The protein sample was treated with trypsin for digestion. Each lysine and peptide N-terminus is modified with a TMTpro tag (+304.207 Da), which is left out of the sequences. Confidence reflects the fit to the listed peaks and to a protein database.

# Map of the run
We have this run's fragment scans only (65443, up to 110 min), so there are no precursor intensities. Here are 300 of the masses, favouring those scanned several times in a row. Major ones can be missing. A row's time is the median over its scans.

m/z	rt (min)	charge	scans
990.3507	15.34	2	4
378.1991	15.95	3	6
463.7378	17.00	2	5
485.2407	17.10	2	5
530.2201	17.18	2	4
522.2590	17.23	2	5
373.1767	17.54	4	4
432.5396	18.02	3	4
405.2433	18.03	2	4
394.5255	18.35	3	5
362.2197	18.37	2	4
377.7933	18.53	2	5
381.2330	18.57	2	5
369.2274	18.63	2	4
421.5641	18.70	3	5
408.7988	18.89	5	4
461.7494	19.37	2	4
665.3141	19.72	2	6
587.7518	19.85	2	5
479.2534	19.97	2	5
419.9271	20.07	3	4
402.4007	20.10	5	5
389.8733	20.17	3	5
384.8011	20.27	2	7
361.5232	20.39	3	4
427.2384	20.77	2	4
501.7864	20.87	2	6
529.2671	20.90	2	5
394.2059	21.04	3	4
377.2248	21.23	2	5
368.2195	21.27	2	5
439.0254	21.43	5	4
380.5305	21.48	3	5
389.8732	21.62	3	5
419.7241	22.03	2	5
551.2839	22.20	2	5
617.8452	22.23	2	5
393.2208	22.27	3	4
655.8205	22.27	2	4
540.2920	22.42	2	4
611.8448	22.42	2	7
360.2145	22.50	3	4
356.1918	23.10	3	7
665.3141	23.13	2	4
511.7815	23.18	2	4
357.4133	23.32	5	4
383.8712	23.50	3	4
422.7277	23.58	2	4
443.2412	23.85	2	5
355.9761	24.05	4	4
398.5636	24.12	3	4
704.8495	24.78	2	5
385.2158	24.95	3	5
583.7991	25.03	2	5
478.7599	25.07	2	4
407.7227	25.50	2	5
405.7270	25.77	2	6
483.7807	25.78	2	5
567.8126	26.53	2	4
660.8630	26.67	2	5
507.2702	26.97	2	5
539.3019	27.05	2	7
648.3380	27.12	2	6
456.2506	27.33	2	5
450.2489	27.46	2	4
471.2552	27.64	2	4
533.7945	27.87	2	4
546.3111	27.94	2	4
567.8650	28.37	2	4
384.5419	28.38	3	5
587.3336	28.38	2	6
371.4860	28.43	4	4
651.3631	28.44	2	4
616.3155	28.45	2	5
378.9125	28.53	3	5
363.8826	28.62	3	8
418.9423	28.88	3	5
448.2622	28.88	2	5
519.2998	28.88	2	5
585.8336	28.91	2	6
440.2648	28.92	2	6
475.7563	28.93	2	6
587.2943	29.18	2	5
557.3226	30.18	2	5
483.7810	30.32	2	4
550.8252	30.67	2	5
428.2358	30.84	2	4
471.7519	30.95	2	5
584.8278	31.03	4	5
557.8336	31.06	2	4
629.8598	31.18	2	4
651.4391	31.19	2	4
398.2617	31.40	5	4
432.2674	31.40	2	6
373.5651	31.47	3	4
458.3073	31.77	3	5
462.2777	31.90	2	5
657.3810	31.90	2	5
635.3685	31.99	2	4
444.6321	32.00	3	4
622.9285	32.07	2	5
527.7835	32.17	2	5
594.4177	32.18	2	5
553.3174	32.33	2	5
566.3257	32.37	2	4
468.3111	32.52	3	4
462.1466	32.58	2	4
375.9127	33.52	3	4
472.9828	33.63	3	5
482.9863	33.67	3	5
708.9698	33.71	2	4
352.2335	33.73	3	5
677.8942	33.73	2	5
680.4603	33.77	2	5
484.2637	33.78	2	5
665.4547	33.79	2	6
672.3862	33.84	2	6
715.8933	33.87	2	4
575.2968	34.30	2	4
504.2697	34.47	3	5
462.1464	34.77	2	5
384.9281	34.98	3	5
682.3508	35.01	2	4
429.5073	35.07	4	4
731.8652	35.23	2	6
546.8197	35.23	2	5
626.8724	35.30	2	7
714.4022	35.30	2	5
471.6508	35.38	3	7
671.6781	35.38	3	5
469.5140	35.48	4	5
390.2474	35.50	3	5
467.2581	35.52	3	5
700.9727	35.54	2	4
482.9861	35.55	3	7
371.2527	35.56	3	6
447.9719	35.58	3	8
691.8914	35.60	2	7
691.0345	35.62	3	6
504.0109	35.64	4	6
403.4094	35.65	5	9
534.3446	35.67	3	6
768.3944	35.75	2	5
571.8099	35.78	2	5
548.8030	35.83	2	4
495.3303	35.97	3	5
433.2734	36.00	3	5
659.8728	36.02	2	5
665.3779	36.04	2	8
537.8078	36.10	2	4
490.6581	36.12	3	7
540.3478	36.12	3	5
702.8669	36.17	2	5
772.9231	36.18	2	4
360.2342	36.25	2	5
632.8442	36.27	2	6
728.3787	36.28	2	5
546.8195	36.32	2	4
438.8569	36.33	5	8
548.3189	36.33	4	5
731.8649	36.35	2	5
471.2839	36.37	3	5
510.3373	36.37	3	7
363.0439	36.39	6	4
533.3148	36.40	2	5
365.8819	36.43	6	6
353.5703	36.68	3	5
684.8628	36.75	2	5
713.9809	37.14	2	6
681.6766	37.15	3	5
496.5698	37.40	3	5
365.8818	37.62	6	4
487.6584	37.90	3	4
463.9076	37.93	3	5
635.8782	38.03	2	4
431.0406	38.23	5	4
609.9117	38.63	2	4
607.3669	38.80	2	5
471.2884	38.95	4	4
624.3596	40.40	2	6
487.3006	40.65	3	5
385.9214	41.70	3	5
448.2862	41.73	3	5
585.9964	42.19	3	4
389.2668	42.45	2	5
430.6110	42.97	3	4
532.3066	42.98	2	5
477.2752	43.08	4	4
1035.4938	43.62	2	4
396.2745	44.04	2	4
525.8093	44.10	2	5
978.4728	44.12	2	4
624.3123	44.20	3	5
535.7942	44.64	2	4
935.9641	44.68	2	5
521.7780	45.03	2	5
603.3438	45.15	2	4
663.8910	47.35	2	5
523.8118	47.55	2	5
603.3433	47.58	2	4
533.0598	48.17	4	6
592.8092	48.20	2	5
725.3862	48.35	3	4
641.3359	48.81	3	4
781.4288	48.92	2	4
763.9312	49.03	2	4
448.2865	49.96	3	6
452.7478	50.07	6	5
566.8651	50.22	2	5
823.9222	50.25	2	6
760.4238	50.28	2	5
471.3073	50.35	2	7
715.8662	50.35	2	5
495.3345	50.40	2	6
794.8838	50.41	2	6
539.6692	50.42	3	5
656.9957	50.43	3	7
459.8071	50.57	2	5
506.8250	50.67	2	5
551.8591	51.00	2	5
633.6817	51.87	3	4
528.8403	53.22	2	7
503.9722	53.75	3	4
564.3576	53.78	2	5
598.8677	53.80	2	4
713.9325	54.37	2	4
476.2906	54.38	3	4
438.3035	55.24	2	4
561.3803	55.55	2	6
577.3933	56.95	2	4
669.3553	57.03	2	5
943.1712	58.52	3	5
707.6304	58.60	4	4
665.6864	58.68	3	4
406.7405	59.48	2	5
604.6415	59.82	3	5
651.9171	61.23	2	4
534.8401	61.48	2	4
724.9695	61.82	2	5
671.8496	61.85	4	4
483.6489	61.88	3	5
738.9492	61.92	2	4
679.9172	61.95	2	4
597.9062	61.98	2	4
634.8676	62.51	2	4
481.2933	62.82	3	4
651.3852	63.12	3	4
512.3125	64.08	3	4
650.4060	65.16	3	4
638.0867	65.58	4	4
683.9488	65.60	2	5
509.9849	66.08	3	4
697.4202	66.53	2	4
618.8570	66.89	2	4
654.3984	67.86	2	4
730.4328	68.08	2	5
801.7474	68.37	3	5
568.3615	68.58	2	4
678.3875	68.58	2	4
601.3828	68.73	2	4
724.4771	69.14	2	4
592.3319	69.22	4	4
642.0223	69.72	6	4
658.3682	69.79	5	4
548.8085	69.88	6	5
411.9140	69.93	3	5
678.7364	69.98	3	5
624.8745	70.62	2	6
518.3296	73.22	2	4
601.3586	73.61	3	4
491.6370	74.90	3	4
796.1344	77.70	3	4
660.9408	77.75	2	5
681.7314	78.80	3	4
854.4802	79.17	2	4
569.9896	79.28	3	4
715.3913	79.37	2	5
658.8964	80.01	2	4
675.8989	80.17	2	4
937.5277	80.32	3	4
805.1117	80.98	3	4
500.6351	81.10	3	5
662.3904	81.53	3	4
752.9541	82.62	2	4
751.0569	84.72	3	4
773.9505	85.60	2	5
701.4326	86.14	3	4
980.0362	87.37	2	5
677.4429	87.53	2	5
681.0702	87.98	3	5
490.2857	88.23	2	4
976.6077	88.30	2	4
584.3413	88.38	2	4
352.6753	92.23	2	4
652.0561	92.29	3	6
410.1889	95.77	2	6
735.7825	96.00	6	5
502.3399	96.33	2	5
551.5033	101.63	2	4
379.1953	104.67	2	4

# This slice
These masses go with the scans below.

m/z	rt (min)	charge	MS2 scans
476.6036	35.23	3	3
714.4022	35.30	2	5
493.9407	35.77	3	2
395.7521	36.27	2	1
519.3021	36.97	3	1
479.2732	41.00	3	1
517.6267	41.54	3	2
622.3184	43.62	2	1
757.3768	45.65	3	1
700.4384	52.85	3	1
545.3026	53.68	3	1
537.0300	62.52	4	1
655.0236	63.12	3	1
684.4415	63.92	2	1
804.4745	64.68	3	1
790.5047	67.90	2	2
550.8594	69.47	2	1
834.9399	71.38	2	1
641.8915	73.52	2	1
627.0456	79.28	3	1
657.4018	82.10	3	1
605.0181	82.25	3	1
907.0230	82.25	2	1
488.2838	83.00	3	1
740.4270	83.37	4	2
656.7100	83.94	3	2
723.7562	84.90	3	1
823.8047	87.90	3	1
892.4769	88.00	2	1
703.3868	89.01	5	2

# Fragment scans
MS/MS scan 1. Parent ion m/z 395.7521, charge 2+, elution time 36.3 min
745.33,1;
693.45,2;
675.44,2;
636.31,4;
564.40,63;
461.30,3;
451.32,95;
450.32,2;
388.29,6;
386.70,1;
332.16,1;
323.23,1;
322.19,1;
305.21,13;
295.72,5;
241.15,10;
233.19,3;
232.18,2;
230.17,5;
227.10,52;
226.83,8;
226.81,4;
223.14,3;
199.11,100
Ranked matches: no peptide assigned

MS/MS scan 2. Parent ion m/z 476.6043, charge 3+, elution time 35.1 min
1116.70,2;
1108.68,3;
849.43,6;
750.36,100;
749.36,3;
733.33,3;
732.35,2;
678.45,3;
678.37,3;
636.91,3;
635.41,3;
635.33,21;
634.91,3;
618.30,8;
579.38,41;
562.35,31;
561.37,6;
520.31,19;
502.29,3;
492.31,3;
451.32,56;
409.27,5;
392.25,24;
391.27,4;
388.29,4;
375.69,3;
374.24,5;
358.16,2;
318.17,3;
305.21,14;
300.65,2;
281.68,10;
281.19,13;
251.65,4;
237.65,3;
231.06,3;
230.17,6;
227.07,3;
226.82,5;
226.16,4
Ranked matches:
* SQDDVQK (0.99)
Identified fragments:
1116.70,2 = n/a;
1108.68,3 = n/a;
849.43,6 = b5;
750.36,100 = b4;
749.36,3 = n/a;
733.33,3 = b4-NH3;
732.35,2 = b4-H2O;
678.45,3 = y3;
678.37,3 = n/a;
636.91,3 = n/a;
635.41,3 = n/a;
635.33,21 = b3;
634.91,3 = n/a;
618.30,8 = b3-NH3;
579.38,41 = y2;
562.35,31 = y2-NH3;
561.37,6 = y2-H2O;
520.31,19 = b2;
502.29,3 = b2-H2O;
492.31,3 = a2;
451.32,56 = y1;
409.27,5 = n/a;
392.25,24 = b1;
391.27,4 = n/a;
388.29,4 = n/a;
375.69,3 = n/a;
374.24,5 = n/a;
358.16,2 = n/a;
318.17,3 = n/a;
305.21,14 = tag ion;
300.65,2 = n/a;
281.68,10 = y2-NH3++;
281.19,13 = n/a;
251.65,4 = n/a;
237.65,3 = n/a;
231.06,3 = int DD;
230.17,6 = n/a;
227.07,3 = n/a;
226.82,5 = n/a;
226.16,4 = y1++

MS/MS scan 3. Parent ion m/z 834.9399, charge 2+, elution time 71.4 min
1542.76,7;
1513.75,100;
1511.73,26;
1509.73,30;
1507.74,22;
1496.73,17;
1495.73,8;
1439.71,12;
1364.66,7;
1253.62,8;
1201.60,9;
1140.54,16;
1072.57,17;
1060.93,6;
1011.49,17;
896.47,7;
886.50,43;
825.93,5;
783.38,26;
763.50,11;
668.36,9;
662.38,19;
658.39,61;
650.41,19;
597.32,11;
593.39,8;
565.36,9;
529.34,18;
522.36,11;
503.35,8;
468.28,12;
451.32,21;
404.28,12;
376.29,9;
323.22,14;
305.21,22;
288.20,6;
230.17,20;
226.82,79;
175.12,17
Ranked matches:
* YEADLDELQIR (0.99)
Identified fragments:
1542.76,7 = n/a;
1513.75,100 = n/a;
1511.73,26 = n/a;
1509.73,30 = n/a;
1507.74,22 = n/a;
1496.73,17 = n/a;
1495.73,8 = n/a;
1439.71,12 = n/a;
1364.66,7 = b9-NH3;
1253.62,8 = b8;
1201.60,9 = y10;
1140.54,16 = b7;
1072.57,17 = y9;
1060.93,6 = n/a;
1011.49,17 = b6;
896.47,7 = b5;
886.50,43 = y7;
825.93,5 = precursor-H2O++;
783.38,26 = b4;
763.50,11 = n/a;
668.36,9 = b3;
662.38,19 = n/a;
658.39,61 = y5;
650.41,19 = n/a;
597.32,11 = b2;
593.39,8 = n/a;
565.36,9 = n/a;
529.34,18 = y4;
522.36,11 = n/a;
503.35,8 = n/a;
468.28,12 = b1;
451.32,21 = n/a;
404.28,12 = n/a;
376.29,9 = n/a;
323.22,14 = n/a;
305.21,22 = tag ion;
288.20,6 = y2;
230.17,20 = n/a;
226.82,79 = n/a;
175.12,17 = y1

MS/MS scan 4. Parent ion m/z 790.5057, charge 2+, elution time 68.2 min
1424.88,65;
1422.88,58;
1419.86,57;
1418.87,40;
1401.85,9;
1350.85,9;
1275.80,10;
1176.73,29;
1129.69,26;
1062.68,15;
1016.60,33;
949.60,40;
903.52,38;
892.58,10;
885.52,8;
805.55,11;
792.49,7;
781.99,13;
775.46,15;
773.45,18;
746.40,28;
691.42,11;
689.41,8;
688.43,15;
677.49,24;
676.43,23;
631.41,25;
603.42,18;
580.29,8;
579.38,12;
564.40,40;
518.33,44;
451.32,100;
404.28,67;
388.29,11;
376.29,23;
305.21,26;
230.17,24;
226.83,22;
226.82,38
Ranked matches:
* VNIGSQIIK (0.99)
Identified fragments:
1424.88,65 = n/a;
1422.88,58 = n/a;
1419.86,57 = n/a;
1418.87,40 = n/a;
1401.85,9 = n/a;
1350.85,9 = n/a;
1275.80,10 = n/a;
1176.73,29 = y8;
1129.69,26 = b8;
1062.68,15 = y7;
1016.60,33 = b7;
949.60,40 = y6;
903.52,38 = b6;
892.58,10 = y5;
885.52,8 = b6-H2O;
805.55,11 = y4;
792.49,7 = n/a;
781.99,13 = precursor-NH3++;
775.46,15 = b5;
773.45,18 = n/a;
746.40,28 = n/a;
691.42,11 = n/a;
689.41,8 = n/a;
688.43,15 = b4;
677.49,24 = y3;
676.43,23 = n/a;
631.41,25 = b3;
603.42,18 = a3;
580.29,8 = n/a;
579.38,12 = n/a;
564.40,40 = y2;
518.33,44 = b2;
451.32,100 = y1;
404.28,67 = b1;
388.29,11 = n/a;
376.29,23 = a1;
305.21,26 = tag ion;
230.17,24 = n/a;
226.83,22 = n/a;
226.82,38 = n/a

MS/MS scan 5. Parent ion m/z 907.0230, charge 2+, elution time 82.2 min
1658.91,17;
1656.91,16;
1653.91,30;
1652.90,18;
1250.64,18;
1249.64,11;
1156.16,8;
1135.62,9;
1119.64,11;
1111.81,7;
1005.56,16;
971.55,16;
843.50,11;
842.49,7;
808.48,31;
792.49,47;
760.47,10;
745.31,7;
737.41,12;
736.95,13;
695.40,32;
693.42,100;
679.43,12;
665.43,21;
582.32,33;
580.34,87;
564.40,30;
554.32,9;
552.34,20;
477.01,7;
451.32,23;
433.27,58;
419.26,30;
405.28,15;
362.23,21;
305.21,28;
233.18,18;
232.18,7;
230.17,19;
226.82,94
Ranked matches:
* NYILYYDLK (0.99)
Identified fragments:
1658.91,17 = n/a;
1656.91,16 = n/a;
1653.91,30 = n/a;
1652.90,18 = n/a;
1250.64,18 = n/a;
1249.64,11 = b7;
1156.16,8 = n/a;
1135.62,9 = n/a;
1119.64,11 = n/a;
1111.81,7 = n/a;
1005.56,16 = y5;
971.55,16 = b5;
843.50,11 = n/a;
842.49,7 = y4;
808.48,31 = b4;
792.49,47 = n/a;
760.47,10 = n/a;
745.31,7 = n/a;
737.41,12 = n/a;
736.95,13 = n/a;
695.40,32 = b3;
693.42,100 = n/a;
679.43,12 = y3;
665.43,21 = n/a;
582.32,33 = b2;
580.34,87 = n/a;
564.40,30 = y2;
554.32,9 = a2;
552.34,20 = n/a;
477.01,7 = n/a;
451.32,23 = y1;
433.27,58 = n/a;
419.26,30 = b1;
405.28,15 = n/a;
362.23,21 = n/a;
305.21,28 = tag ion;
233.18,18 = n/a;
232.18,7 = n/a;
230.17,19 = n/a;
226.82,94 = n/a

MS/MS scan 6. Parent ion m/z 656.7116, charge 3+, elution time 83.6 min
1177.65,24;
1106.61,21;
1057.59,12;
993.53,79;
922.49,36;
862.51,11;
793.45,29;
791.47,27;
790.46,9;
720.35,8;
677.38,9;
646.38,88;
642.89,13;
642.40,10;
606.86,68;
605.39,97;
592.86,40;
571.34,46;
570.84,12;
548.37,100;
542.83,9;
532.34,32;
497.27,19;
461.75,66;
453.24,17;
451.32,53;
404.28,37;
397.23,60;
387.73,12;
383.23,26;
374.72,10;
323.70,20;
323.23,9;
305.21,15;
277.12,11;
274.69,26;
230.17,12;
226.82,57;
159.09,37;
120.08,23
Ranked matches:
* VQNFEALAWGPK (0.99)
Identified fragments:
1177.65,24 = b8;
1106.61,21 = b7;
1057.59,12 = n/a;
993.53,79 = b6;
922.49,36 = b5;
862.51,11 = y5;
793.45,29 = b4;
791.47,27 = y4;
790.46,9 = n/a;
720.35,8 = n/a;
677.38,9 = n/a;
646.38,88 = b3;
642.89,13 = n/a;
642.40,10 = n/a;
606.86,68 = n/a;
605.39,97 = y3;
592.86,40 = n/a;
571.34,46 = n/a;
570.84,12 = n/a;
548.37,100 = y2;
542.83,9 = n/a;
532.34,32 = b2;
497.27,19 = n/a;
461.75,66 = n/a;
453.24,17 = n/a;
451.32,53 = y1;
404.28,37 = b1;
397.23,60 = n/a;
387.73,12 = y4-NH3++;
383.23,26 = n/a;
374.72,10 = n/a;
323.70,20 = n/a;
323.23,9 = n/a;
305.21,15 = tag ion;
277.12,11 = int FE;
274.69,26 = y2++;
230.17,12 = n/a;
226.82,57 = n/a;
159.09,37 = imm W;
120.08,23 = imm F

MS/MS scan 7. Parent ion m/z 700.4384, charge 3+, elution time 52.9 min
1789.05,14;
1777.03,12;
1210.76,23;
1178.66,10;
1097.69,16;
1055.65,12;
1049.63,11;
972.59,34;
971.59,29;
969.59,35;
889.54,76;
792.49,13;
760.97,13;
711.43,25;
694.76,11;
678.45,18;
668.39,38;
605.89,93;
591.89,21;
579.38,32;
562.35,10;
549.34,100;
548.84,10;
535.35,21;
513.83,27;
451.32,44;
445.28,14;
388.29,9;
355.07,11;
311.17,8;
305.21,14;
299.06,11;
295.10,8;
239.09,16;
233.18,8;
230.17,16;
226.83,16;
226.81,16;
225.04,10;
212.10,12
Ranked matches:
* TKSTALPNVQK (0.99)
Identified fragments:
1789.05,14 = n/a;
1777.03,12 = n/a;
1210.76,23 = b6;
1178.66,10 = n/a;
1097.69,16 = b5;
1055.65,12 = n/a;
1049.63,11 = n/a;
972.59,34 = n/a;
971.59,29 = n/a;
969.59,35 = n/a;
889.54,76 = y5;
792.49,13 = y4;
760.97,13 = b9++;
711.43,25 = b8++;
694.76,11 = precursor-NH3+++;
678.45,18 = y3;
668.39,38 = n/a;
605.89,93 = b6++;
591.89,21 = n/a;
579.38,32 = y2;
562.35,10 = y2-NH3;
549.34,100 = b5++;
548.84,10 = n/a;
535.35,21 = n/a;
513.83,27 = b4++;
451.32,44 = y1;
445.28,14 = y5++;
388.29,9 = n/a;
355.07,11 = n/a;
311.17,8 = int PNV;
305.21,14 = tag ion;
299.06,11 = n/a;
295.10,8 = n/a;
239.09,16 = n/a;
233.18,8 = n/a;
230.17,16 = n/a;
226.83,16 = n/a;
226.81,16 = n/a;
225.04,10 = n/a;
212.10,12 = int PN

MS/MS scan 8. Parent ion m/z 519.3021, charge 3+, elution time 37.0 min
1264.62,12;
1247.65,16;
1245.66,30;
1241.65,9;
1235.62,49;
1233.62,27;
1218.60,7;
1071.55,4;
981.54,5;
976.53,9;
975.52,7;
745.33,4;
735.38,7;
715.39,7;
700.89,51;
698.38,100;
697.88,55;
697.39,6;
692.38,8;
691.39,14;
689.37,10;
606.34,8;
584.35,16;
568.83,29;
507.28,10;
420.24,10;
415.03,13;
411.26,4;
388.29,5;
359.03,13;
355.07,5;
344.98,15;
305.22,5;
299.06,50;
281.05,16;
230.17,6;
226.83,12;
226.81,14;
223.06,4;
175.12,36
Ranked matches:
* DSVEKVDR (0.99)
Identified fragments:
1264.62,12 = n/a;
1247.65,16 = n/a;
1245.66,30 = n/a;
1241.65,9 = n/a;
1235.62,49 = n/a;
1233.62,27 = n/a;
1218.60,7 = n/a;
1071.55,4 = n/a;
981.54,5 = n/a;
976.53,9 = n/a;
975.52,7 = n/a;
745.33,4 = n/a;
735.38,7 = b4;
715.39,7 = n/a;
700.89,51 = n/a;
698.38,100 = n/a;
697.88,55 = n/a;
697.39,6 = n/a;
692.38,8 = n/a;
691.39,14 = b7++;
689.37,10 = n/a;
606.34,8 = b3;
584.35,16 = b5++;
568.83,29 = y7++;
507.28,10 = b2;
420.24,10 = b1;
415.03,13 = n/a;
411.26,4 = y4++;
388.29,5 = n/a;
359.03,13 = n/a;
355.07,5 = n/a;
344.98,15 = n/a;
305.22,5 = tag ion;
299.06,50 = n/a;
281.05,16 = n/a;
230.17,6 = n/a;
226.83,12 = n/a;
226.81,14 = n/a;
223.06,4 = n/a;
175.12,36 = y1

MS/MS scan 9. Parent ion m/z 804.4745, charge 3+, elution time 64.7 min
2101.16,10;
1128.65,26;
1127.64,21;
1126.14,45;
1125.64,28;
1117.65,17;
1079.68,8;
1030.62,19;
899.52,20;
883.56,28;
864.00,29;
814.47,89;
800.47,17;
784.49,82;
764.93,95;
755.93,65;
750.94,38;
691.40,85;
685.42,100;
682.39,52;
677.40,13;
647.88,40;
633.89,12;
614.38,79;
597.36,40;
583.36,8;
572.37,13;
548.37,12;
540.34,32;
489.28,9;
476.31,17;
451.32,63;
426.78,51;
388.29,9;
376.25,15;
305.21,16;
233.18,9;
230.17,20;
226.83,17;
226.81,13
Ranked matches:
* KDVQNTSFVVAYK (0.99)
Identified fragments:
2101.16,10 = n/a;
1128.65,26 = n/a;
1127.64,21 = n/a;
1126.14,45 = n/a;
1125.64,28 = n/a;
1117.65,17 = y7;
1079.68,8 = b4;
1030.62,19 = y6;
899.52,20 = b11++;
883.56,28 = y5;
864.00,29 = b10++;
814.47,89 = b9++;
800.47,17 = n/a;
784.49,82 = y4;
764.93,95 = b8++;
755.93,65 = b8-H2O++;
750.94,38 = n/a;
691.40,85 = b7++;
685.42,100 = y3;
682.39,52 = b7-H2O++;
677.40,13 = n/a;
647.88,40 = b6++;
633.89,12 = n/a;
614.38,79 = y2;
597.36,40 = b5++;
583.36,8 = n/a;
572.37,13 = n/a;
548.37,12 = n/a;
540.34,32 = b4++;
489.28,9 = n/a;
476.31,17 = b3++;
451.32,63 = y1;
426.78,51 = b2++;
388.29,9 = n/a;
376.25,15 = n/a;
305.21,16 = tag ion;
233.18,9 = n/a;
230.17,20 = n/a;
226.83,17 = n/a;
226.81,13 = n/a

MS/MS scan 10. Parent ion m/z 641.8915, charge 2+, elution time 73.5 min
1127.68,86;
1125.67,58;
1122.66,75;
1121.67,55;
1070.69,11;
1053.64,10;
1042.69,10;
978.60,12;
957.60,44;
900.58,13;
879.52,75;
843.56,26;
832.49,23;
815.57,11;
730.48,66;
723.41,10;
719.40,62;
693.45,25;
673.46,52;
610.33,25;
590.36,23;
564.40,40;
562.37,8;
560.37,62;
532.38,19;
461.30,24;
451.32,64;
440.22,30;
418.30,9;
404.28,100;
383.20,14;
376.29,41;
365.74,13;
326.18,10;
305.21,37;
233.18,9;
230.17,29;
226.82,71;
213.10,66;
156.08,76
Ranked matches: no reliable match

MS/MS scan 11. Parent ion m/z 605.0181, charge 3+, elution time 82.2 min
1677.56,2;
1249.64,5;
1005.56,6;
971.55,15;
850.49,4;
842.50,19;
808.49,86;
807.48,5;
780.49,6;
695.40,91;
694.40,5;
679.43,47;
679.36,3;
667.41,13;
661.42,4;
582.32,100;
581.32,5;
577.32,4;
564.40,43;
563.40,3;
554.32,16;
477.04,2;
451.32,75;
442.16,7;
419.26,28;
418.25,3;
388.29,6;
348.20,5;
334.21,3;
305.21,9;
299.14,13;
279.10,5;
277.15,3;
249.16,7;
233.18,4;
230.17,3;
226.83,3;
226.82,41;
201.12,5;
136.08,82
Same neutral mass as scan 5, in a different charge state and at about the same time. Shared peaks include that scan's b4, b5, b7, y1, y2, y3, y4 and y5.
Ranked matches:
* NYILYYDLK (0.99)
Identified fragments:
1677.56,2 = n/a;
1249.64,5 = b7;
1005.56,6 = y5;
971.55,15 = b5;
850.49,4 = n/a;
842.50,19 = y4;
808.49,86 = b4;
807.48,5 = n/a;
780.49,6 = a4;
695.40,91 = b3;
694.40,5 = n/a;
679.43,47 = y3;
679.36,3 = n/a;
667.41,13 = a3;
661.42,4 = y3-H2O;
582.32,100 = b2;
581.32,5 = n/a;
577.32,4 = n/a;
564.40,43 = y2;
563.40,3 = n/a;
554.32,16 = a2;
477.04,2 = n/a;
451.32,75 = y1;
442.16,7 = int YYD;
419.26,28 = b1;
418.25,3 = n/a;
388.29,6 = n/a;
348.20,5 = n/a;
334.21,3 = n/a;
305.21,9 = tag ion;
299.14,13 = n/a;
279.10,5 = int YD;
277.15,3 = int YI;
249.16,7 = int YI-CO;
233.18,4 = n/a;
230.17,3 = n/a;
226.83,3 = n/a;
226.82,41 = n/a;
201.12,5 = n/a;
136.08,82 = imm Y

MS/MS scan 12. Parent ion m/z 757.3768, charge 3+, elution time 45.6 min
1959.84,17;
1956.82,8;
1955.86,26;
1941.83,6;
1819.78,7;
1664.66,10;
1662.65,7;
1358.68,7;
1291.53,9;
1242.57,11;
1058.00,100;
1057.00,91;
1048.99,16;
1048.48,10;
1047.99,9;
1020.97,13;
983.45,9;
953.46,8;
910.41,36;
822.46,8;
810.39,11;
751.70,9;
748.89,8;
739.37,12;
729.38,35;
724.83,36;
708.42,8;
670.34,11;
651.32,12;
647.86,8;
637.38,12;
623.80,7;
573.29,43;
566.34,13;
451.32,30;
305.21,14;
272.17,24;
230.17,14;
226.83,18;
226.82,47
Ranked matches:
* GSSDRYFQ[Deamidated]SDNAADK (0.95)
Identified fragments:
1959.84,17 = n/a;
1956.82,8 = n/a;
1955.86,26 = n/a;
1941.83,6 = n/a;
1819.78,7 = b14;
1664.66,10 = n/a;
1662.65,7 = n/a;
1358.68,7 = n/a;
1291.53,9 = n/a;
1242.57,11 = n/a;
1058.00,100 = n/a;
1057.00,91 = n/a;
1048.99,16 = n/a;
1048.48,10 = n/a;
1047.99,9 = n/a;
1020.97,13 = n/a;
983.45,9 = n/a;
953.46,8 = b6-NH3;
910.41,36 = b14++;
822.46,8 = y5;
810.39,11 = y11++;
751.70,9 = precursor-NH3+++;
748.89,8 = n/a;
739.37,12 = n/a;
729.38,35 = n/a;
724.83,36 = b10++;
708.42,8 = y4;
670.34,11 = n/a;
651.32,12 = b4;
647.86,8 = n/a;
637.38,12 = y3;
623.80,7 = b8++;
573.29,43 = n/a;
566.34,13 = y2;
451.32,30 = y1;
305.21,14 = tag ion;
272.17,24 = n/a;
230.17,14 = n/a;
226.83,18 = n/a;
226.82,47 = n/a

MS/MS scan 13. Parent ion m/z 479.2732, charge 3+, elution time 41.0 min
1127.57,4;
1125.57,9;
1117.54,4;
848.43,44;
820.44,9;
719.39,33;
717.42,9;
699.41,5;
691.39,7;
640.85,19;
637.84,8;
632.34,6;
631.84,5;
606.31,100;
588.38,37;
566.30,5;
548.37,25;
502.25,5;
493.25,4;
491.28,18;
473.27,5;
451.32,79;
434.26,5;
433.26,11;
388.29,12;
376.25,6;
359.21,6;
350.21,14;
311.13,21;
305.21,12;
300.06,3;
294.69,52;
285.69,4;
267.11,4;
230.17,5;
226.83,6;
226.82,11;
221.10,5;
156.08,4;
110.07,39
Ranked matches:
* ADDLEHK (0.99)
Identified fragments:
1127.57,4 = n/a;
1125.57,9 = n/a;
1117.54,4 = n/a;
848.43,44 = b5;
820.44,9 = a5;
719.39,33 = b4;
717.42,9 = y3;
699.41,5 = y3-H2O;
691.39,7 = a4;
640.85,19 = n/a;
637.84,8 = n/a;
632.34,6 = n/a;
631.84,5 = n/a;
606.31,100 = b3;
588.38,37 = y2;
566.30,5 = n/a;
548.37,25 = n/a;
502.25,5 = n/a;
493.25,4 = b6++;
491.28,18 = b2;
473.27,5 = y5++;
451.32,79 = y1;
434.26,5 = n/a;
433.26,11 = n/a;
388.29,12 = n/a;
376.25,6 = b1;
359.21,6 = y3++;
350.21,14 = y3-H2O++;
311.13,21 = n/a;
305.21,12 = tag ion;
300.06,3 = n/a;
294.69,52 = y2++;
285.69,4 = n/a;
267.11,4 = int EH;
230.17,5 = n/a;
226.83,6 = n/a;
226.82,11 = n/a;
221.10,5 = n/a;
156.08,4 = n/a;
110.07,39 = imm H

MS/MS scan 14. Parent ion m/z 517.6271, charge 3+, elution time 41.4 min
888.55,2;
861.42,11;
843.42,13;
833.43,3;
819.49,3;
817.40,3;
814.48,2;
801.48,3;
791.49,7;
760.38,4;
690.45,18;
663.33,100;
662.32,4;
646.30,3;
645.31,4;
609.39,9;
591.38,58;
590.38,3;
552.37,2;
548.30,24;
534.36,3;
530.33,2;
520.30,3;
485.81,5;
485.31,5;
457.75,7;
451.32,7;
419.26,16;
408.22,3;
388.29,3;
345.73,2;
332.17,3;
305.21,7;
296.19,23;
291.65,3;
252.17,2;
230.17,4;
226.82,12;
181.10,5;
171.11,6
Ranked matches: no reliable match

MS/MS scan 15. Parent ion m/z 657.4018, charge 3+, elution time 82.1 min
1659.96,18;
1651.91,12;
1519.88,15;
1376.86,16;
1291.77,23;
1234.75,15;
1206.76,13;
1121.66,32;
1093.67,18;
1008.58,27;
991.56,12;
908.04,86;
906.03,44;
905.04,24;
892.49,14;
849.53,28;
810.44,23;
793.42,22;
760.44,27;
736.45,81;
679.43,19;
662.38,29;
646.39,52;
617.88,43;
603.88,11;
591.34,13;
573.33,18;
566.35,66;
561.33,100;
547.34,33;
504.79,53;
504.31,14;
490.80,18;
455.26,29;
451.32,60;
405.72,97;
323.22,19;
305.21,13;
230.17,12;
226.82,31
Ranked matches:
* SRFDVVLLGIDK (0.99)
Identified fragments:
1659.96,18 = n/a;
1651.91,12 = n/a;
1519.88,15 = b11;
1376.86,16 = n/a;
1291.77,23 = b9;
1234.75,15 = b8;
1206.76,13 = a8;
1121.66,32 = b7;
1093.67,18 = a7;
1008.58,27 = b6;
991.56,12 = b6-NH3;
908.04,86 = n/a;
906.03,44 = n/a;
905.04,24 = n/a;
892.49,14 = b5-NH3;
849.53,28 = y5;
810.44,23 = b4;
793.42,22 = b4-NH3;
760.44,27 = b11++;
736.45,81 = y4;
679.43,19 = y3;
662.38,29 = n/a;
646.39,52 = b9++;
617.88,43 = b8++;
603.88,11 = n/a;
591.34,13 = n/a;
573.33,18 = n/a;
566.35,66 = y2;
561.33,100 = b7++;
547.34,33 = n/a;
504.79,53 = b6++;
504.31,14 = n/a;
490.80,18 = n/a;
455.26,29 = b5++;
451.32,60 = y1;
405.72,97 = b4++;
323.22,19 = n/a;
305.21,13 = tag ion;
230.17,12 = n/a;
226.82,31 = n/a

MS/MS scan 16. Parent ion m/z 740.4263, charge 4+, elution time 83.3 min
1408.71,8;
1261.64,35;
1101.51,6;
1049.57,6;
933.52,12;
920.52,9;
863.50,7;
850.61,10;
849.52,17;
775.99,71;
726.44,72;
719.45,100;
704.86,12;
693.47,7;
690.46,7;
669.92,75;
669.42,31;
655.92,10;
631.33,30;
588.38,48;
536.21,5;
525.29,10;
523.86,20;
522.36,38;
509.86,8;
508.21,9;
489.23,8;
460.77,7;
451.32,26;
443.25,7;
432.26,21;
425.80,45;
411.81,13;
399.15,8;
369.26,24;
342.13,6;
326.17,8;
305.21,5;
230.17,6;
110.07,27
Ranked matches:
* KIPVEYVLFPDEGHGFAK (0.99)
Identified fragments:
1408.71,8 = y10;
1261.64,35 = y9;
1101.51,6 = n/a;
1049.57,6 = y7;
933.52,12 = n/a;
920.52,9 = y6;
863.50,7 = y5;
850.61,10 = b2;
849.52,17 = b9++;
775.99,71 = b8++;
726.44,72 = y4;
719.45,100 = b7++;
704.86,12 = y10++;
693.47,7 = n/a;
690.46,7 = n/a;
669.92,75 = b6++;
669.42,31 = y3;
655.92,10 = n/a;
631.33,30 = y9++;
588.38,48 = b5++;
536.21,5 = int PDEGH;
525.29,10 = y7++;
523.86,20 = b4++;
522.36,38 = y2;
509.86,8 = n/a;
508.21,9 = n/a;
489.23,8 = int PVEY;
460.77,7 = y6++;
451.32,26 = y1;
443.25,7 = n/a;
432.26,21 = y5++;
425.80,45 = b2++;
411.81,13 = n/a;
399.15,8 = int PDEG;
369.26,24 = b1++;
342.13,6 = int PDE;
326.17,8 = int PVE;
305.21,5 = tag ion;
230.17,6 = n/a;
110.07,27 = imm H

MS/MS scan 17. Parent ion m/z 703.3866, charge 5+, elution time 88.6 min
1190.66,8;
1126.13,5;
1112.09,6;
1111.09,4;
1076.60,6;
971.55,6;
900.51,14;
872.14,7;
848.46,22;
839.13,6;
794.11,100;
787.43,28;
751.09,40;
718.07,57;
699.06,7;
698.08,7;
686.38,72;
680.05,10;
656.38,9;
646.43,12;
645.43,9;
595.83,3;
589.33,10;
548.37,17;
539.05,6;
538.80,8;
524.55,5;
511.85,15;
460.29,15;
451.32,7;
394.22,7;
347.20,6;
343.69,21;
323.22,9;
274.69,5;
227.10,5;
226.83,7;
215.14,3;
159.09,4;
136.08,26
Ranked matches: unassigned

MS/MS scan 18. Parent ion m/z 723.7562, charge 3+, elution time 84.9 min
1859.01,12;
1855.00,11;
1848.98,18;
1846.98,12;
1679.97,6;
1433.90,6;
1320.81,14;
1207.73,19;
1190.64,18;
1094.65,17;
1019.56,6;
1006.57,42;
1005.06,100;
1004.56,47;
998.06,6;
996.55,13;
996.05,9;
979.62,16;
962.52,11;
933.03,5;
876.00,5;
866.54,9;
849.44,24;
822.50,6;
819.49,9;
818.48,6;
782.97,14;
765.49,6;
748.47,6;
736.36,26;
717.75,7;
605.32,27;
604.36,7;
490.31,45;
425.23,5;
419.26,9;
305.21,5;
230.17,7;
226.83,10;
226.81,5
Ranked matches:
* NADMLLLDLTTGKR (0.99)
Identified fragments:
1859.01,12 = n/a;
1855.00,11 = n/a;
1848.98,18 = n/a;
1846.98,12 = n/a;
1679.97,6 = y12;
1433.90,6 = y10;
1320.81,14 = y9;
1207.73,19 = y8;
1190.64,18 = b8;
1094.65,17 = y7;
1019.56,6 = n/a;
1006.57,42 = n/a;
1005.06,100 = n/a;
1004.56,47 = n/a;
998.06,6 = n/a;
996.55,13 = n/a;
996.05,9 = n/a;
979.62,16 = y6;
962.52,11 = b6;
933.03,5 = n/a;
876.00,5 = y13++;
866.54,9 = y5;
849.44,24 = b5;
822.50,6 = n/a;
819.49,9 = n/a;
818.48,6 = n/a;
782.97,14 = y11++;
765.49,6 = y4;
748.47,6 = y4-NH3;
736.36,26 = b4;
717.75,7 = precursor-H2O+++;
605.32,27 = b3;
604.36,7 = y8++;
490.31,45 = y6++;
425.23,5 = n/a;
419.26,9 = b1;
305.21,5 = tag ion;
230.17,7 = n/a;
226.83,10 = n/a;
226.81,5 = n/a

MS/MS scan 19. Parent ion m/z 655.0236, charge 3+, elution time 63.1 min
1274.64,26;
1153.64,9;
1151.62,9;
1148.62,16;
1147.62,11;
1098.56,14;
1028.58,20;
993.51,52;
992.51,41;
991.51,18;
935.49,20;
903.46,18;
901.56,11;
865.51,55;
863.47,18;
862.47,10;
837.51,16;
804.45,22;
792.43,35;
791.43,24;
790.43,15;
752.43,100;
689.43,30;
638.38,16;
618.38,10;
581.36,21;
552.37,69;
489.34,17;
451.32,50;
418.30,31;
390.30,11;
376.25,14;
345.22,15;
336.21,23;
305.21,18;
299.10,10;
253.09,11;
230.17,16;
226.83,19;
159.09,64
Ranked matches:
* LYGNLYMDHTK (0.99)
Identified fragments:
1274.64,26 = b8;
1153.64,9 = n/a;
1151.62,9 = n/a;
1148.62,16 = n/a;
1147.62,11 = n/a;
1098.56,14 = y6;
1028.58,20 = b6;
993.51,52 = n/a;
992.51,41 = n/a;
991.51,18 = n/a;
935.49,20 = y5;
903.46,18 = n/a;
901.56,11 = n/a;
865.51,55 = b5;
863.47,18 = n/a;
862.47,10 = n/a;
837.51,16 = a5;
804.45,22 = y4;
792.43,35 = n/a;
791.43,24 = n/a;
790.43,15 = n/a;
752.43,100 = b4;
689.43,30 = y3;
638.38,16 = b3;
618.38,10 = n/a;
581.36,21 = b2;
552.37,69 = y2;
489.34,17 = n/a;
451.32,50 = y1;
418.30,31 = b1;
390.30,11 = a1;
376.25,14 = n/a;
345.22,15 = y3++;
336.21,23 = y3-H2O++;
305.21,18 = tag ion;
299.10,10 = n/a;
253.09,11 = int DH;
230.17,16 = n/a;
226.83,19 = n/a;
159.09,64 = n/a

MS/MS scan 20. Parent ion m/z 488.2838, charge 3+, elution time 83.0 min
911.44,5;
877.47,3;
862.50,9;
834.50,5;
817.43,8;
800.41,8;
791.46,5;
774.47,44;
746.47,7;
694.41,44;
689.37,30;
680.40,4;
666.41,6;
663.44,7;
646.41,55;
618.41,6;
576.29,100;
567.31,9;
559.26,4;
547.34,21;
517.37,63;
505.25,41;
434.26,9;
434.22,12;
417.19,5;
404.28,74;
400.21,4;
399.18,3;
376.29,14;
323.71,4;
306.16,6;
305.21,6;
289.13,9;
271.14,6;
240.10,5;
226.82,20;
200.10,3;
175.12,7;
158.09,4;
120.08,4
Ranked matches:
* VLEQIAAQMR (0.99)
Identified fragments:
911.44,5 = n/a;
877.47,3 = n/a;
862.50,9 = n/a;
834.50,5 = n/a;
817.43,8 = y7;
800.41,8 = y7-NH3;
791.46,5 = n/a;
774.47,44 = b4;
746.47,7 = a4;
694.41,44 = n/a;
689.37,30 = y6;
680.40,4 = n/a;
666.41,6 = n/a;
663.44,7 = n/a;
646.41,55 = b3;
618.41,6 = a3;
576.29,100 = y5;
567.31,9 = n/a;
559.26,4 = y5-NH3;
547.34,21 = n/a;
517.37,63 = b2;
505.25,41 = y4;
434.26,9 = n/a;
434.22,12 = y3;
417.19,5 = y3-NH3;
404.28,74 = b1;
400.21,4 = n/a;
399.18,3 = n/a;
376.29,14 = a1;
323.71,4 = n/a;
306.16,6 = y2;
305.21,6 = tag ion;
289.13,9 = y2-NH3;
271.14,6 = int AAQ;
240.10,5 = n/a;
226.82,20 = n/a;
200.10,3 = int AQ;
175.12,7 = y1;
158.09,4 = y1-NH3;
120.08,4 = n/a

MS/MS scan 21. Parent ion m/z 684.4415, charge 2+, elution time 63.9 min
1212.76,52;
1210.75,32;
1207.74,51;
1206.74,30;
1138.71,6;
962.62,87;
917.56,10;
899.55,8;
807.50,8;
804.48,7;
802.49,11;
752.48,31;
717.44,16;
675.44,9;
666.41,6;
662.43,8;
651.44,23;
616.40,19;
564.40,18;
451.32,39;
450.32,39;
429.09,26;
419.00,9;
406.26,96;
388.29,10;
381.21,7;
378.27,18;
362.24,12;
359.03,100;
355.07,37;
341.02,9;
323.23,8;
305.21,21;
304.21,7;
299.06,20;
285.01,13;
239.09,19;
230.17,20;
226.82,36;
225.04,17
Ranked matches:
* TPLTSLK (0.50)
* TPLTSIK (0.50)
Identified fragments, assuming the first:
1212.76,52 = n/a;
1210.75,32 = n/a;
1207.74,51 = n/a;
1206.74,30 = n/a;
1138.71,6 = n/a;
962.62,87 = y6;
917.56,10 = b6;
899.55,8 = b6-H2O;
807.50,8 = n/a;
804.48,7 = b5;
802.49,11 = n/a;
752.48,31 = y4;
717.44,16 = b4;
675.44,9 = precursor-H2O++;
666.41,6 = n/a;
662.43,8 = n/a;
651.44,23 = y3;
616.40,19 = b3;
564.40,18 = y2;
451.32,39 = y1;
450.32,39 = n/a;
429.09,26 = n/a;
419.00,9 = n/a;
406.26,96 = b1;
388.29,10 = n/a;
381.21,7 = n/a;
378.27,18 = a1;
362.24,12 = n/a;
359.03,100 = n/a;
355.07,37 = n/a;
341.02,9 = n/a;
323.23,8 = n/a;
305.21,21 = tag ion;
304.21,7 = n/a;
299.06,20 = n/a;
285.01,13 = n/a;
239.09,19 = n/a;
230.17,20 = n/a;
226.82,36 = n/a;
225.04,17 = n/a

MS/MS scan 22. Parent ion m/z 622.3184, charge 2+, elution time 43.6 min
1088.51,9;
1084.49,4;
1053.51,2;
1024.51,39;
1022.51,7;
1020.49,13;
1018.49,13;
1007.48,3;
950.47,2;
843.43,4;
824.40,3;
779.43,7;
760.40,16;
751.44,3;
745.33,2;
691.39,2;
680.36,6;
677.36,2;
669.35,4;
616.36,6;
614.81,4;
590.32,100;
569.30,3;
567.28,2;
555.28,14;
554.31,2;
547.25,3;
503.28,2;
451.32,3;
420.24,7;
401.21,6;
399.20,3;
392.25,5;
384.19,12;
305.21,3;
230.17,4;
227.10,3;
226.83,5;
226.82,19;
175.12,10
Ranked matches:
* DM[Oxidation]LYPER (0.99)
Identified fragments:
1088.51,9 = n/a;
1084.49,4 = n/a;
1053.51,2 = n/a;
1024.51,39 = n/a;
1022.51,7 = n/a;
1020.49,13 = n/a;
1018.49,13 = n/a;
1007.48,3 = n/a;
950.47,2 = n/a;
843.43,4 = b4;
824.40,3 = y6;
779.43,7 = b4-CH4SO;
760.40,16 = y6-CH4SO;
751.44,3 = n/a;
745.33,2 = n/a;
691.39,2 = n/a;
680.36,6 = b3;
677.36,2 = y5;
669.35,4 = n/a;
616.36,6 = b3-CH4SO;
614.81,4 = n/a;
590.32,100 = precursor-CH4SO++;
569.30,3 = n/a;
567.28,2 = b2;
555.28,14 = n/a;
554.31,2 = n/a;
547.25,3 = y4-NH3;
503.28,2 = b2-CH4SO;
451.32,3 = n/a;
420.24,7 = b1;
401.21,6 = y3;
399.20,3 = n/a;
392.25,5 = a1;
384.19,12 = y3-NH3;
305.21,3 = tag ion;
230.17,4 = n/a;
227.10,3 = n/a;
226.83,5 = n/a;
226.82,19 = n/a;
175.12,10 = y1

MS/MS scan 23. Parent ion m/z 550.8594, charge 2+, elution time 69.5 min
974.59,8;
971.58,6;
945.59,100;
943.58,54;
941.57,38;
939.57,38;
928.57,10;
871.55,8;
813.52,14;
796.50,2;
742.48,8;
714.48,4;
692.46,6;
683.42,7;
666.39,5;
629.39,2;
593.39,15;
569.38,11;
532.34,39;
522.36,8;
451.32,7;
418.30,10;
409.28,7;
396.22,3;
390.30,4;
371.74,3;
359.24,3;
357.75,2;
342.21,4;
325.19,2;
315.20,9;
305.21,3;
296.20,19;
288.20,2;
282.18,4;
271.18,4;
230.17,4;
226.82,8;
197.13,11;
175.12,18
Ranked matches:
* LNPLALR (0.99)
Identified fragments:
974.59,8 = n/a;
971.58,6 = n/a;
945.59,100 = n/a;
943.58,54 = n/a;
941.57,38 = n/a;
939.57,38 = n/a;
928.57,10 = n/a;
871.55,8 = n/a;
813.52,14 = b5;
796.50,2 = n/a;
742.48,8 = b4;
714.48,4 = a4;
692.46,6 = n/a;
683.42,7 = y6;
666.39,5 = y6-NH3;
629.39,2 = b3;
593.39,15 = n/a;
569.38,11 = y5;
532.34,39 = b2;
522.36,8 = n/a;
451.32,7 = n/a;
418.30,10 = b1;
409.28,7 = n/a;
396.22,3 = int NPLA;
390.30,4 = a1;
371.74,3 = n/a;
359.24,3 = y3;
357.75,2 = n/a;
342.21,4 = y6++;
325.19,2 = int NPL;
315.20,9 = n/a;
305.21,3 = tag ion;
296.20,19 = n/a;
288.20,2 = y2;
282.18,4 = int PLA;
271.18,4 = y2-NH3;
230.17,4 = n/a;
226.82,8 = n/a;
197.13,11 = n/a;
175.12,18 = y1

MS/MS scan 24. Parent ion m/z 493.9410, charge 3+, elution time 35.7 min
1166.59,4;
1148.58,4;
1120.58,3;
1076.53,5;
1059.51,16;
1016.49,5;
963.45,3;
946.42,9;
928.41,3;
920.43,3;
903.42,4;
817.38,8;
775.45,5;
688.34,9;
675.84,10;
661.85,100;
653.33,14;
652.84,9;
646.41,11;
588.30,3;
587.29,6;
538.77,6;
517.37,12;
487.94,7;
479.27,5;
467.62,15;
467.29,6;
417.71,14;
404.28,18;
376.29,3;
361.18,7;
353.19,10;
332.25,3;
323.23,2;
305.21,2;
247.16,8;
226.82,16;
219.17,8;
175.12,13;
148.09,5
Against scan 20, this peptide measures about 16.97 Da heavier. Shared peaks include that scan's b1, b2, b3 and y1.
Ranked matches:
* VLEQ[Deamidated]IAAQM[Oxidation]R (0.70)
* VLEQIAAQ[Deamidated]M[Oxidation]R (0.20)
Identified fragments, assuming the first:
1166.59,4 = n/a;
1148.58,4 = n/a;
1120.58,3 = n/a;
1076.53,5 = y9;
1059.51,16 = y9-NH3;
1016.49,5 = n/a;
963.45,3 = y8;
946.42,9 = y8-NH3;
928.41,3 = n/a;
920.43,3 = n/a;
903.42,4 = n/a;
817.38,8 = y7-NH3;
775.45,5 = b4;
688.34,9 = y6-NH3;
675.84,10 = n/a;
661.85,100 = n/a;
653.33,14 = n/a;
652.84,9 = n/a;
646.41,11 = b3;
588.30,3 = n/a;
587.29,6 = n/a;
538.77,6 = y9++;
517.37,12 = b2;
487.94,7 = precursor-H2O+++;
479.27,5 = n/a;
467.62,15 = n/a;
467.29,6 = n/a;
417.71,14 = y7++;
404.28,18 = b1;
376.29,3 = a1;
361.18,7 = n/a;
353.19,10 = y6++;
332.25,3 = n/a;
323.23,2 = n/a;
305.21,2 = tag ion;
247.16,8 = n/a;
226.82,16 = n/a;
219.17,8 = n/a;
175.12,13 = y1;
148.09,5 = n/a

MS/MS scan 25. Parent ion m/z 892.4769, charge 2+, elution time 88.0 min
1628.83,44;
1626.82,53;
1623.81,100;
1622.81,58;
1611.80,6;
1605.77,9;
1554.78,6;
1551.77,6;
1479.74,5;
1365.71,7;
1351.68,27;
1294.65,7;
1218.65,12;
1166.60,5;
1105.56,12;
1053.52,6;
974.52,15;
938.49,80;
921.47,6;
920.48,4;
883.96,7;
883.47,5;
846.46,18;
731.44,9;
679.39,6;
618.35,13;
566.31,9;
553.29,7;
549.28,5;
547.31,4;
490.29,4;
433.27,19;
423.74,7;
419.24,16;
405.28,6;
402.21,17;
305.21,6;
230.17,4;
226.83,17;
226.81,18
Ranked matches:
* QGGALDQMLFPFR (0.99)
Identified fragments:
1628.83,44 = n/a;
1626.82,53 = n/a;
1623.81,100 = n/a;
1622.81,58 = n/a;
1611.80,6 = n/a;
1605.77,9 = n/a;
1554.78,6 = n/a;
1551.77,6 = n/a;
1479.74,5 = n/a;
1365.71,7 = b10;
1351.68,27 = y12;
1294.65,7 = y11;
1218.65,12 = b9;
1166.60,5 = y9;
1105.56,12 = b8;
1053.52,6 = y8;
974.52,15 = b7;
938.49,80 = y7;
921.47,6 = y7-NH3;
920.48,4 = n/a;
883.96,7 = precursor-NH3++;
883.47,5 = precursor-H2O++;
846.46,18 = b6;
731.44,9 = b5;
679.39,6 = y5;
618.35,13 = b4;
566.31,9 = y4;
553.29,7 = n/a;
549.28,5 = y4-NH3;
547.31,4 = b3;
490.29,4 = b2;
433.27,19 = b1;
423.74,7 = n/a;
419.24,16 = y3;
405.28,6 = a1;
402.21,17 = y3-NH3;
305.21,6 = tag ion;
230.17,4 = n/a;
226.83,17 = n/a;
226.81,18 = n/a

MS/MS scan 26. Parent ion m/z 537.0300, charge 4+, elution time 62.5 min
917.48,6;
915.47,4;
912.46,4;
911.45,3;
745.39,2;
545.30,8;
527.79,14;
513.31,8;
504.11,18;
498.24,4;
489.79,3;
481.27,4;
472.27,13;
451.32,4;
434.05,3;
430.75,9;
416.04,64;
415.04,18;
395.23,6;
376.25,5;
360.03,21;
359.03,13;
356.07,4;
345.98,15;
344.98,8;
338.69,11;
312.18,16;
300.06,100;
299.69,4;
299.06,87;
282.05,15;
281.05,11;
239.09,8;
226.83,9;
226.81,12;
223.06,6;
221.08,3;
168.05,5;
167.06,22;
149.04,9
Ranked matches:
* AHYLATQMIWQAN[Deamidated]HR (0.95)
Identified fragments:
917.48,6 = b13++;
915.47,4 = n/a;
912.46,4 = n/a;
911.45,3 = n/a;
745.39,2 = n/a;
545.30,8 = b7++;
527.79,14 = n/a;
513.31,8 = b2;
504.11,18 = n/a;
498.24,4 = y4;
489.79,3 = n/a;
481.27,4 = b6++;
472.27,13 = b6-H2O++;
451.32,4 = n/a;
434.05,3 = n/a;
430.75,9 = b5++;
416.04,64 = n/a;
415.04,18 = n/a;
395.23,6 = b4++;
376.25,5 = b1;
360.03,21 = n/a;
359.03,13 = n/a;
356.07,4 = n/a;
345.98,15 = n/a;
344.98,8 = n/a;
338.69,11 = b3++;
312.18,16 = y2;
300.06,100 = n/a;
299.69,4 = n/a;
299.06,87 = n/a;
282.05,15 = n/a;
281.05,11 = n/a;
239.09,8 = n/a;
226.83,9 = n/a;
226.81,12 = n/a;
223.06,6 = n/a;
221.08,3 = n/a;
168.05,5 = n/a;
167.06,22 = n/a;
149.04,9 = n/a

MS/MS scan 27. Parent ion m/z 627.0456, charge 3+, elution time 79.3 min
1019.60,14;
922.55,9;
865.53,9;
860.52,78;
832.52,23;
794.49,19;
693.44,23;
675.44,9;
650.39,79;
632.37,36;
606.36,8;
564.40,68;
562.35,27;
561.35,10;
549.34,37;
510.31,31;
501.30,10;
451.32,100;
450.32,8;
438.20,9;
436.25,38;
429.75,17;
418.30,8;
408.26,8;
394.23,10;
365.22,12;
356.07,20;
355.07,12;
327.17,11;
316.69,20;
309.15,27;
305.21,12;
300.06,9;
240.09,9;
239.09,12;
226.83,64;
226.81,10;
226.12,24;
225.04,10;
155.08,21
Ranked matches:
* MITPLPGATELK (0.99)
Identified fragments:
1019.60,14 = y7;
922.55,9 = y6;
865.53,9 = y5;
860.52,78 = b5;
832.52,23 = a5;
794.49,19 = y4;
693.44,23 = y3;
675.44,9 = y3-H2O;
650.39,79 = b3;
632.37,36 = b3-H2O;
606.36,8 = n/a;
564.40,68 = y2;
562.35,27 = n/a;
561.35,10 = n/a;
549.34,37 = b2;
510.31,31 = y7++;
501.30,10 = y7-H2O++;
451.32,100 = y1;
450.32,8 = n/a;
438.20,9 = n/a;
436.25,38 = b1;
429.75,17 = n/a;
418.30,8 = n/a;
408.26,8 = a1;
394.23,10 = n/a;
365.22,12 = int PLPG;
356.07,20 = n/a;
355.07,12 = n/a;
327.17,11 = int PGAT;
316.69,20 = n/a;
309.15,27 = n/a;
305.21,12 = tag ion;
300.06,9 = n/a;
240.09,9 = n/a;
239.09,12 = n/a;
226.83,64 = n/a;
226.81,10 = n/a;
226.12,24 = int PGA;
225.04,10 = n/a;
155.08,21 = int PG

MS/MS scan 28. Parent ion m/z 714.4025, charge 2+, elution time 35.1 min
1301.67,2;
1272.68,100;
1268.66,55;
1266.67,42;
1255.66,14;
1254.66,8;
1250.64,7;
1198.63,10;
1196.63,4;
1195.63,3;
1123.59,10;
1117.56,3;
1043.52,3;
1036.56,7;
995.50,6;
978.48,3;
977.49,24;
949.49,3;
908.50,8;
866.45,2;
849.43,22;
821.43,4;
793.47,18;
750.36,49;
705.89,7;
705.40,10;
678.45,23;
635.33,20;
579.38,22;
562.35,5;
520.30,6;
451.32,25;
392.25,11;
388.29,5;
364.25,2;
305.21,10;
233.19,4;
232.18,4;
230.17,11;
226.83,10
The same neutral mass as scan 2, at another charge and at about the same time. The peaks in common include that scan's b1, b2, b3, b4, b5, y1, y2 and y3.
Ranked matches:
* SQDDVQK (0.99)
Identified fragments:
1301.67,2 = n/a;
1272.68,100 = n/a;
1268.66,55 = n/a;
1266.67,42 = n/a;
1255.66,14 = n/a;
1254.66,8 = n/a;
1250.64,7 = n/a;
1198.63,10 = n/a;
1196.63,4 = n/a;
1195.63,3 = n/a;
1123.59,10 = n/a;
1117.56,3 = n/a;
1043.52,3 = n/a;
1036.56,7 = y6;
995.50,6 = n/a;
978.48,3 = n/a;
977.49,24 = b6;
949.49,3 = a6;
908.50,8 = y5;
866.45,2 = n/a;
849.43,22 = b5;
821.43,4 = a5;
793.47,18 = y4;
750.36,49 = b4;
705.89,7 = precursor-NH3++;
705.40,10 = precursor-H2O++;
678.45,23 = y3;
635.33,20 = b3;
579.38,22 = y2;
562.35,5 = y2-NH3;
520.30,6 = b2;
451.32,25 = y1;
392.25,11 = b1;
388.29,5 = n/a;
364.25,2 = a1;
305.21,10 = tag ion;
233.19,4 = n/a;
232.18,4 = n/a;
230.17,11 = n/a;
226.83,10 = n/a

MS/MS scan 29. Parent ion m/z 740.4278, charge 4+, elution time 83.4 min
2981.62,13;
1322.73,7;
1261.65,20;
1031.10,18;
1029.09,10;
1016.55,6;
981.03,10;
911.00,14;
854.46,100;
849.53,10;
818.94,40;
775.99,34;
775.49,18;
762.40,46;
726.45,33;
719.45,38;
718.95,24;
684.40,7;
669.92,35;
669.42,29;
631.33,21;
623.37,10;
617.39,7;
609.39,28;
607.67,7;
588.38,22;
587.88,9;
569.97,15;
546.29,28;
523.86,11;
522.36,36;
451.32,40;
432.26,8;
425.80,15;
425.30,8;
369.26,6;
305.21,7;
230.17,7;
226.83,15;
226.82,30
The same precursor as scan 16 and at about the same time. Recurring here: scan 16's b9++, y1, y2, y3, y4, y5++, y9 and y9++.
Ranked matches:
* KIPVEYVLFPDEGHGFAK (0.99)
Identified fragments:
2981.62,13 = n/a;
1322.73,7 = n/a;
1261.65,20 = y9;
1031.10,18 = n/a;
1029.09,10 = n/a;
1016.55,6 = n/a;
981.03,10 = n/a;
911.00,14 = n/a;
854.46,100 = n/a;
849.53,10 = b9++;
818.94,40 = n/a;
775.99,34 = b8++;
775.49,18 = n/a;
762.40,46 = n/a;
726.45,33 = y4;
719.45,38 = b7++;
718.95,24 = n/a;
684.40,7 = n/a;
669.92,35 = b6++;
669.42,29 = y3;
631.33,21 = y9++;
623.37,10 = n/a;
617.39,7 = n/a;
609.39,28 = n/a;
607.67,7 = n/a;
588.38,22 = b5++;
587.88,9 = n/a;
569.97,15 = n/a;
546.29,28 = n/a;
523.86,11 = b4++;
522.36,36 = y2;
451.32,40 = y1;
432.26,8 = y5++;
425.80,15 = b2++;
425.30,8 = n/a;
369.26,6 = b1++;
305.21,7 = tag ion;
230.17,7 = n/a;
226.83,15 = n/a;
226.82,30 = n/a

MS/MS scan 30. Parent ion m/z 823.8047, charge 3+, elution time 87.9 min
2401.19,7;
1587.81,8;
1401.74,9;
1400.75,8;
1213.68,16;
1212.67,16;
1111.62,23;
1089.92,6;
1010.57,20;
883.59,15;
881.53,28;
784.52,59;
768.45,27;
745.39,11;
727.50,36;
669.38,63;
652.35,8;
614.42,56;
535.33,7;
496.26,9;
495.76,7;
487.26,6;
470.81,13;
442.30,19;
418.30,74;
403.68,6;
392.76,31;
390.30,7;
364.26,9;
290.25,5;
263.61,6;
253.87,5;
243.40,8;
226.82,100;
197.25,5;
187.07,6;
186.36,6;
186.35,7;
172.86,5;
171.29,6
Ranked matches:
* IPVIGVGESTTTEIVPFLHR (0.99)
Identified fragments:
2401.19,7 = n/a;
1587.81,8 = n/a;
1401.74,9 = n/a;
1400.75,8 = y12;
1213.68,16 = y10 iso1;
1212.67,16 = y10;
1111.62,23 = y9;
1089.92,6 = n/a;
1010.57,20 = y8;
883.59,15 = b6;
881.53,28 = y7;
784.52,59 = b5;
768.45,27 = y6;
745.39,11 = n/a;
727.50,36 = b4;
669.38,63 = y5;
652.35,8 = y5-NH3;
614.42,56 = b3;
535.33,7 = n/a;
496.26,9 = n/a;
495.76,7 = n/a;
487.26,6 = n/a;
470.81,13 = n/a;
442.30,19 = n/a;
418.30,74 = b1;
403.68,6 = n/a;
392.76,31 = n/a;
390.30,7 = a1;
364.26,9 = n/a;
290.25,5 = n/a;
263.61,6 = n/a;
253.87,5 = n/a;
243.40,8 = n/a;
226.82,100 = n/a;
197.25,5 = n/a;
187.07,6 = int GE;
186.36,6 = n/a;
186.35,7 = n/a;
172.86,5 = n/a;
171.29,6 = n/a

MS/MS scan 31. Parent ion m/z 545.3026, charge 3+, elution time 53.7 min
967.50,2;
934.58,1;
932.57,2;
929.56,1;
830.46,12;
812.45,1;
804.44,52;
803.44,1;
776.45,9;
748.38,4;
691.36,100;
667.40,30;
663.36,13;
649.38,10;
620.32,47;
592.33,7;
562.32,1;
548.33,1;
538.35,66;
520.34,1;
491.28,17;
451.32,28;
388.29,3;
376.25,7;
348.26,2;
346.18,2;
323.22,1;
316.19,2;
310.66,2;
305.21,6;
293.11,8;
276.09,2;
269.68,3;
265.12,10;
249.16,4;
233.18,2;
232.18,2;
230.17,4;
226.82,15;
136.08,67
Ranked matches:
* ADEALYESK (0.99)
Identified fragments:
967.50,2 = b6;
934.58,1 = n/a;
932.57,2 = n/a;
929.56,1 = n/a;
830.46,12 = y4;
812.45,1 = y4-H2O;
804.44,52 = b5;
803.44,1 = n/a;
776.45,9 = a5;
748.38,4 = n/a;
691.36,100 = b4;
667.40,30 = y3;
663.36,13 = a4;
649.38,10 = y3-H2O;
620.32,47 = b3;
592.33,7 = a3;
562.32,1 = n/a;
548.33,1 = n/a;
538.35,66 = y2;
520.34,1 = y2-H2O;
491.28,17 = b2;
451.32,28 = y1;
388.29,3 = n/a;
376.25,7 = b1;
348.26,2 = a1;
346.18,2 = n/a;
323.22,1 = n/a;
316.19,2 = n/a;
310.66,2 = n/a;
305.21,6 = tag ion;
293.11,8 = int YE;
276.09,2 = n/a;
269.68,3 = y2++;
265.12,10 = int YE-CO;
249.16,4 = n/a;
233.18,2 = n/a;
232.18,2 = n/a;
230.17,4 = n/a;
226.82,15 = n/a;
136.08,67 = imm Y

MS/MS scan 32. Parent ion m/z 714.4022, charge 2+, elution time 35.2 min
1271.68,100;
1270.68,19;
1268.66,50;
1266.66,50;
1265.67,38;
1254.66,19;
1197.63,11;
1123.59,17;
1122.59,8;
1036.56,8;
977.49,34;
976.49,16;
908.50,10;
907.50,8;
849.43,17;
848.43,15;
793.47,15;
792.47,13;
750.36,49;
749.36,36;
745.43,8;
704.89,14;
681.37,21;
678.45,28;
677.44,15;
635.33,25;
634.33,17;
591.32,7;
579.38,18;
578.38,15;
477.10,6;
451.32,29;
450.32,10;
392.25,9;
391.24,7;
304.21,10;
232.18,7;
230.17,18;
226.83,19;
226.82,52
The same precursor as scan 28 and at about the same time. Recurring here: scan 28's b5, b6, y1, y2, y3, y4, y5 and y6.
Ranked matches:
* SQDDVQK (0.99)
Identified fragments:
1271.68,100 = n/a;
1270.68,19 = n/a;
1268.66,50 = n/a;
1266.66,50 = n/a;
1265.67,38 = n/a;
1254.66,19 = n/a;
1197.63,11 = n/a;
1123.59,17 = n/a;
1122.59,8 = n/a;
1036.56,8 = y6;
977.49,34 = b6;
976.49,16 = n/a;
908.50,10 = y5;
907.50,8 = n/a;
849.43,17 = b5;
848.43,15 = n/a;
793.47,15 = y4;
792.47,13 = n/a;
750.36,49 = b4;
749.36,36 = n/a;
745.43,8 = n/a;
704.89,14 = n/a;
681.37,21 = n/a;
678.45,28 = y3;
677.44,15 = n/a;
635.33,25 = b3;
634.33,17 = n/a;
591.32,7 = n/a;
579.38,18 = y2;
578.38,15 = n/a;
477.10,6 = n/a;
451.32,29 = y1;
450.32,10 = n/a;
392.25,9 = b1;
391.24,7 = n/a;
304.21,10 = n/a;
232.18,7 = n/a;
230.17,18 = n/a;
226.83,19 = n/a;
226.82,52 = n/a

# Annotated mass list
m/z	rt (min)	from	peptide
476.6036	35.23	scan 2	SQDDVQK
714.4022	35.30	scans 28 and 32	SQDDVQK
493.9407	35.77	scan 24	VLEQ[Deamidated]IAAQM[Oxidation]R (site uncertain)
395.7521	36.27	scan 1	unlabelled
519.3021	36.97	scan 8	DSVEKVDR
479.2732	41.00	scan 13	ADDLEHK
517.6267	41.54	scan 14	unlabelled
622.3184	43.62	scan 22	DM[Oxidation]LYPER
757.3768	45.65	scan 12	GSSDRYFQ[Deamidated]SDNAADK
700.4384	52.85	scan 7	TKSTALPNVQK
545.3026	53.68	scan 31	ADEALYESK
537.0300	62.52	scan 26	AHYLATQMIWQAN[Deamidated]HR
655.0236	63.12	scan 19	LYGNLYMDHTK
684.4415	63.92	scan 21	TPLTSLK (I or L uncertain)
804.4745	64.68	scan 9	KDVQNTSFVVAYK
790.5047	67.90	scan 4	VNIGSQIIK
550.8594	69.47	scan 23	LNPLALR
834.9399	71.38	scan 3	YEADLDELQIR
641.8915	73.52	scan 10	unlabelled
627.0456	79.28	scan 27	MITPLPGATELK
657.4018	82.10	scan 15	SRFDVVLLGIDK
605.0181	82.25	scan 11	NYILYYDLK
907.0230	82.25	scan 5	NYILYYDLK
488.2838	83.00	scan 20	VLEQIAAQMR
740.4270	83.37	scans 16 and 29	KIPVEYVLFPDEGHGFAK
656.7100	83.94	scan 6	VQNFEALAWGPK
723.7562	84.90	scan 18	NADMLLLDLTTGKR
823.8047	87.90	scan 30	IPVIGVGESTTTEIVPFLHR
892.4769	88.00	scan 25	QGGALDQMLFPFR
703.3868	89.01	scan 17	unlabelled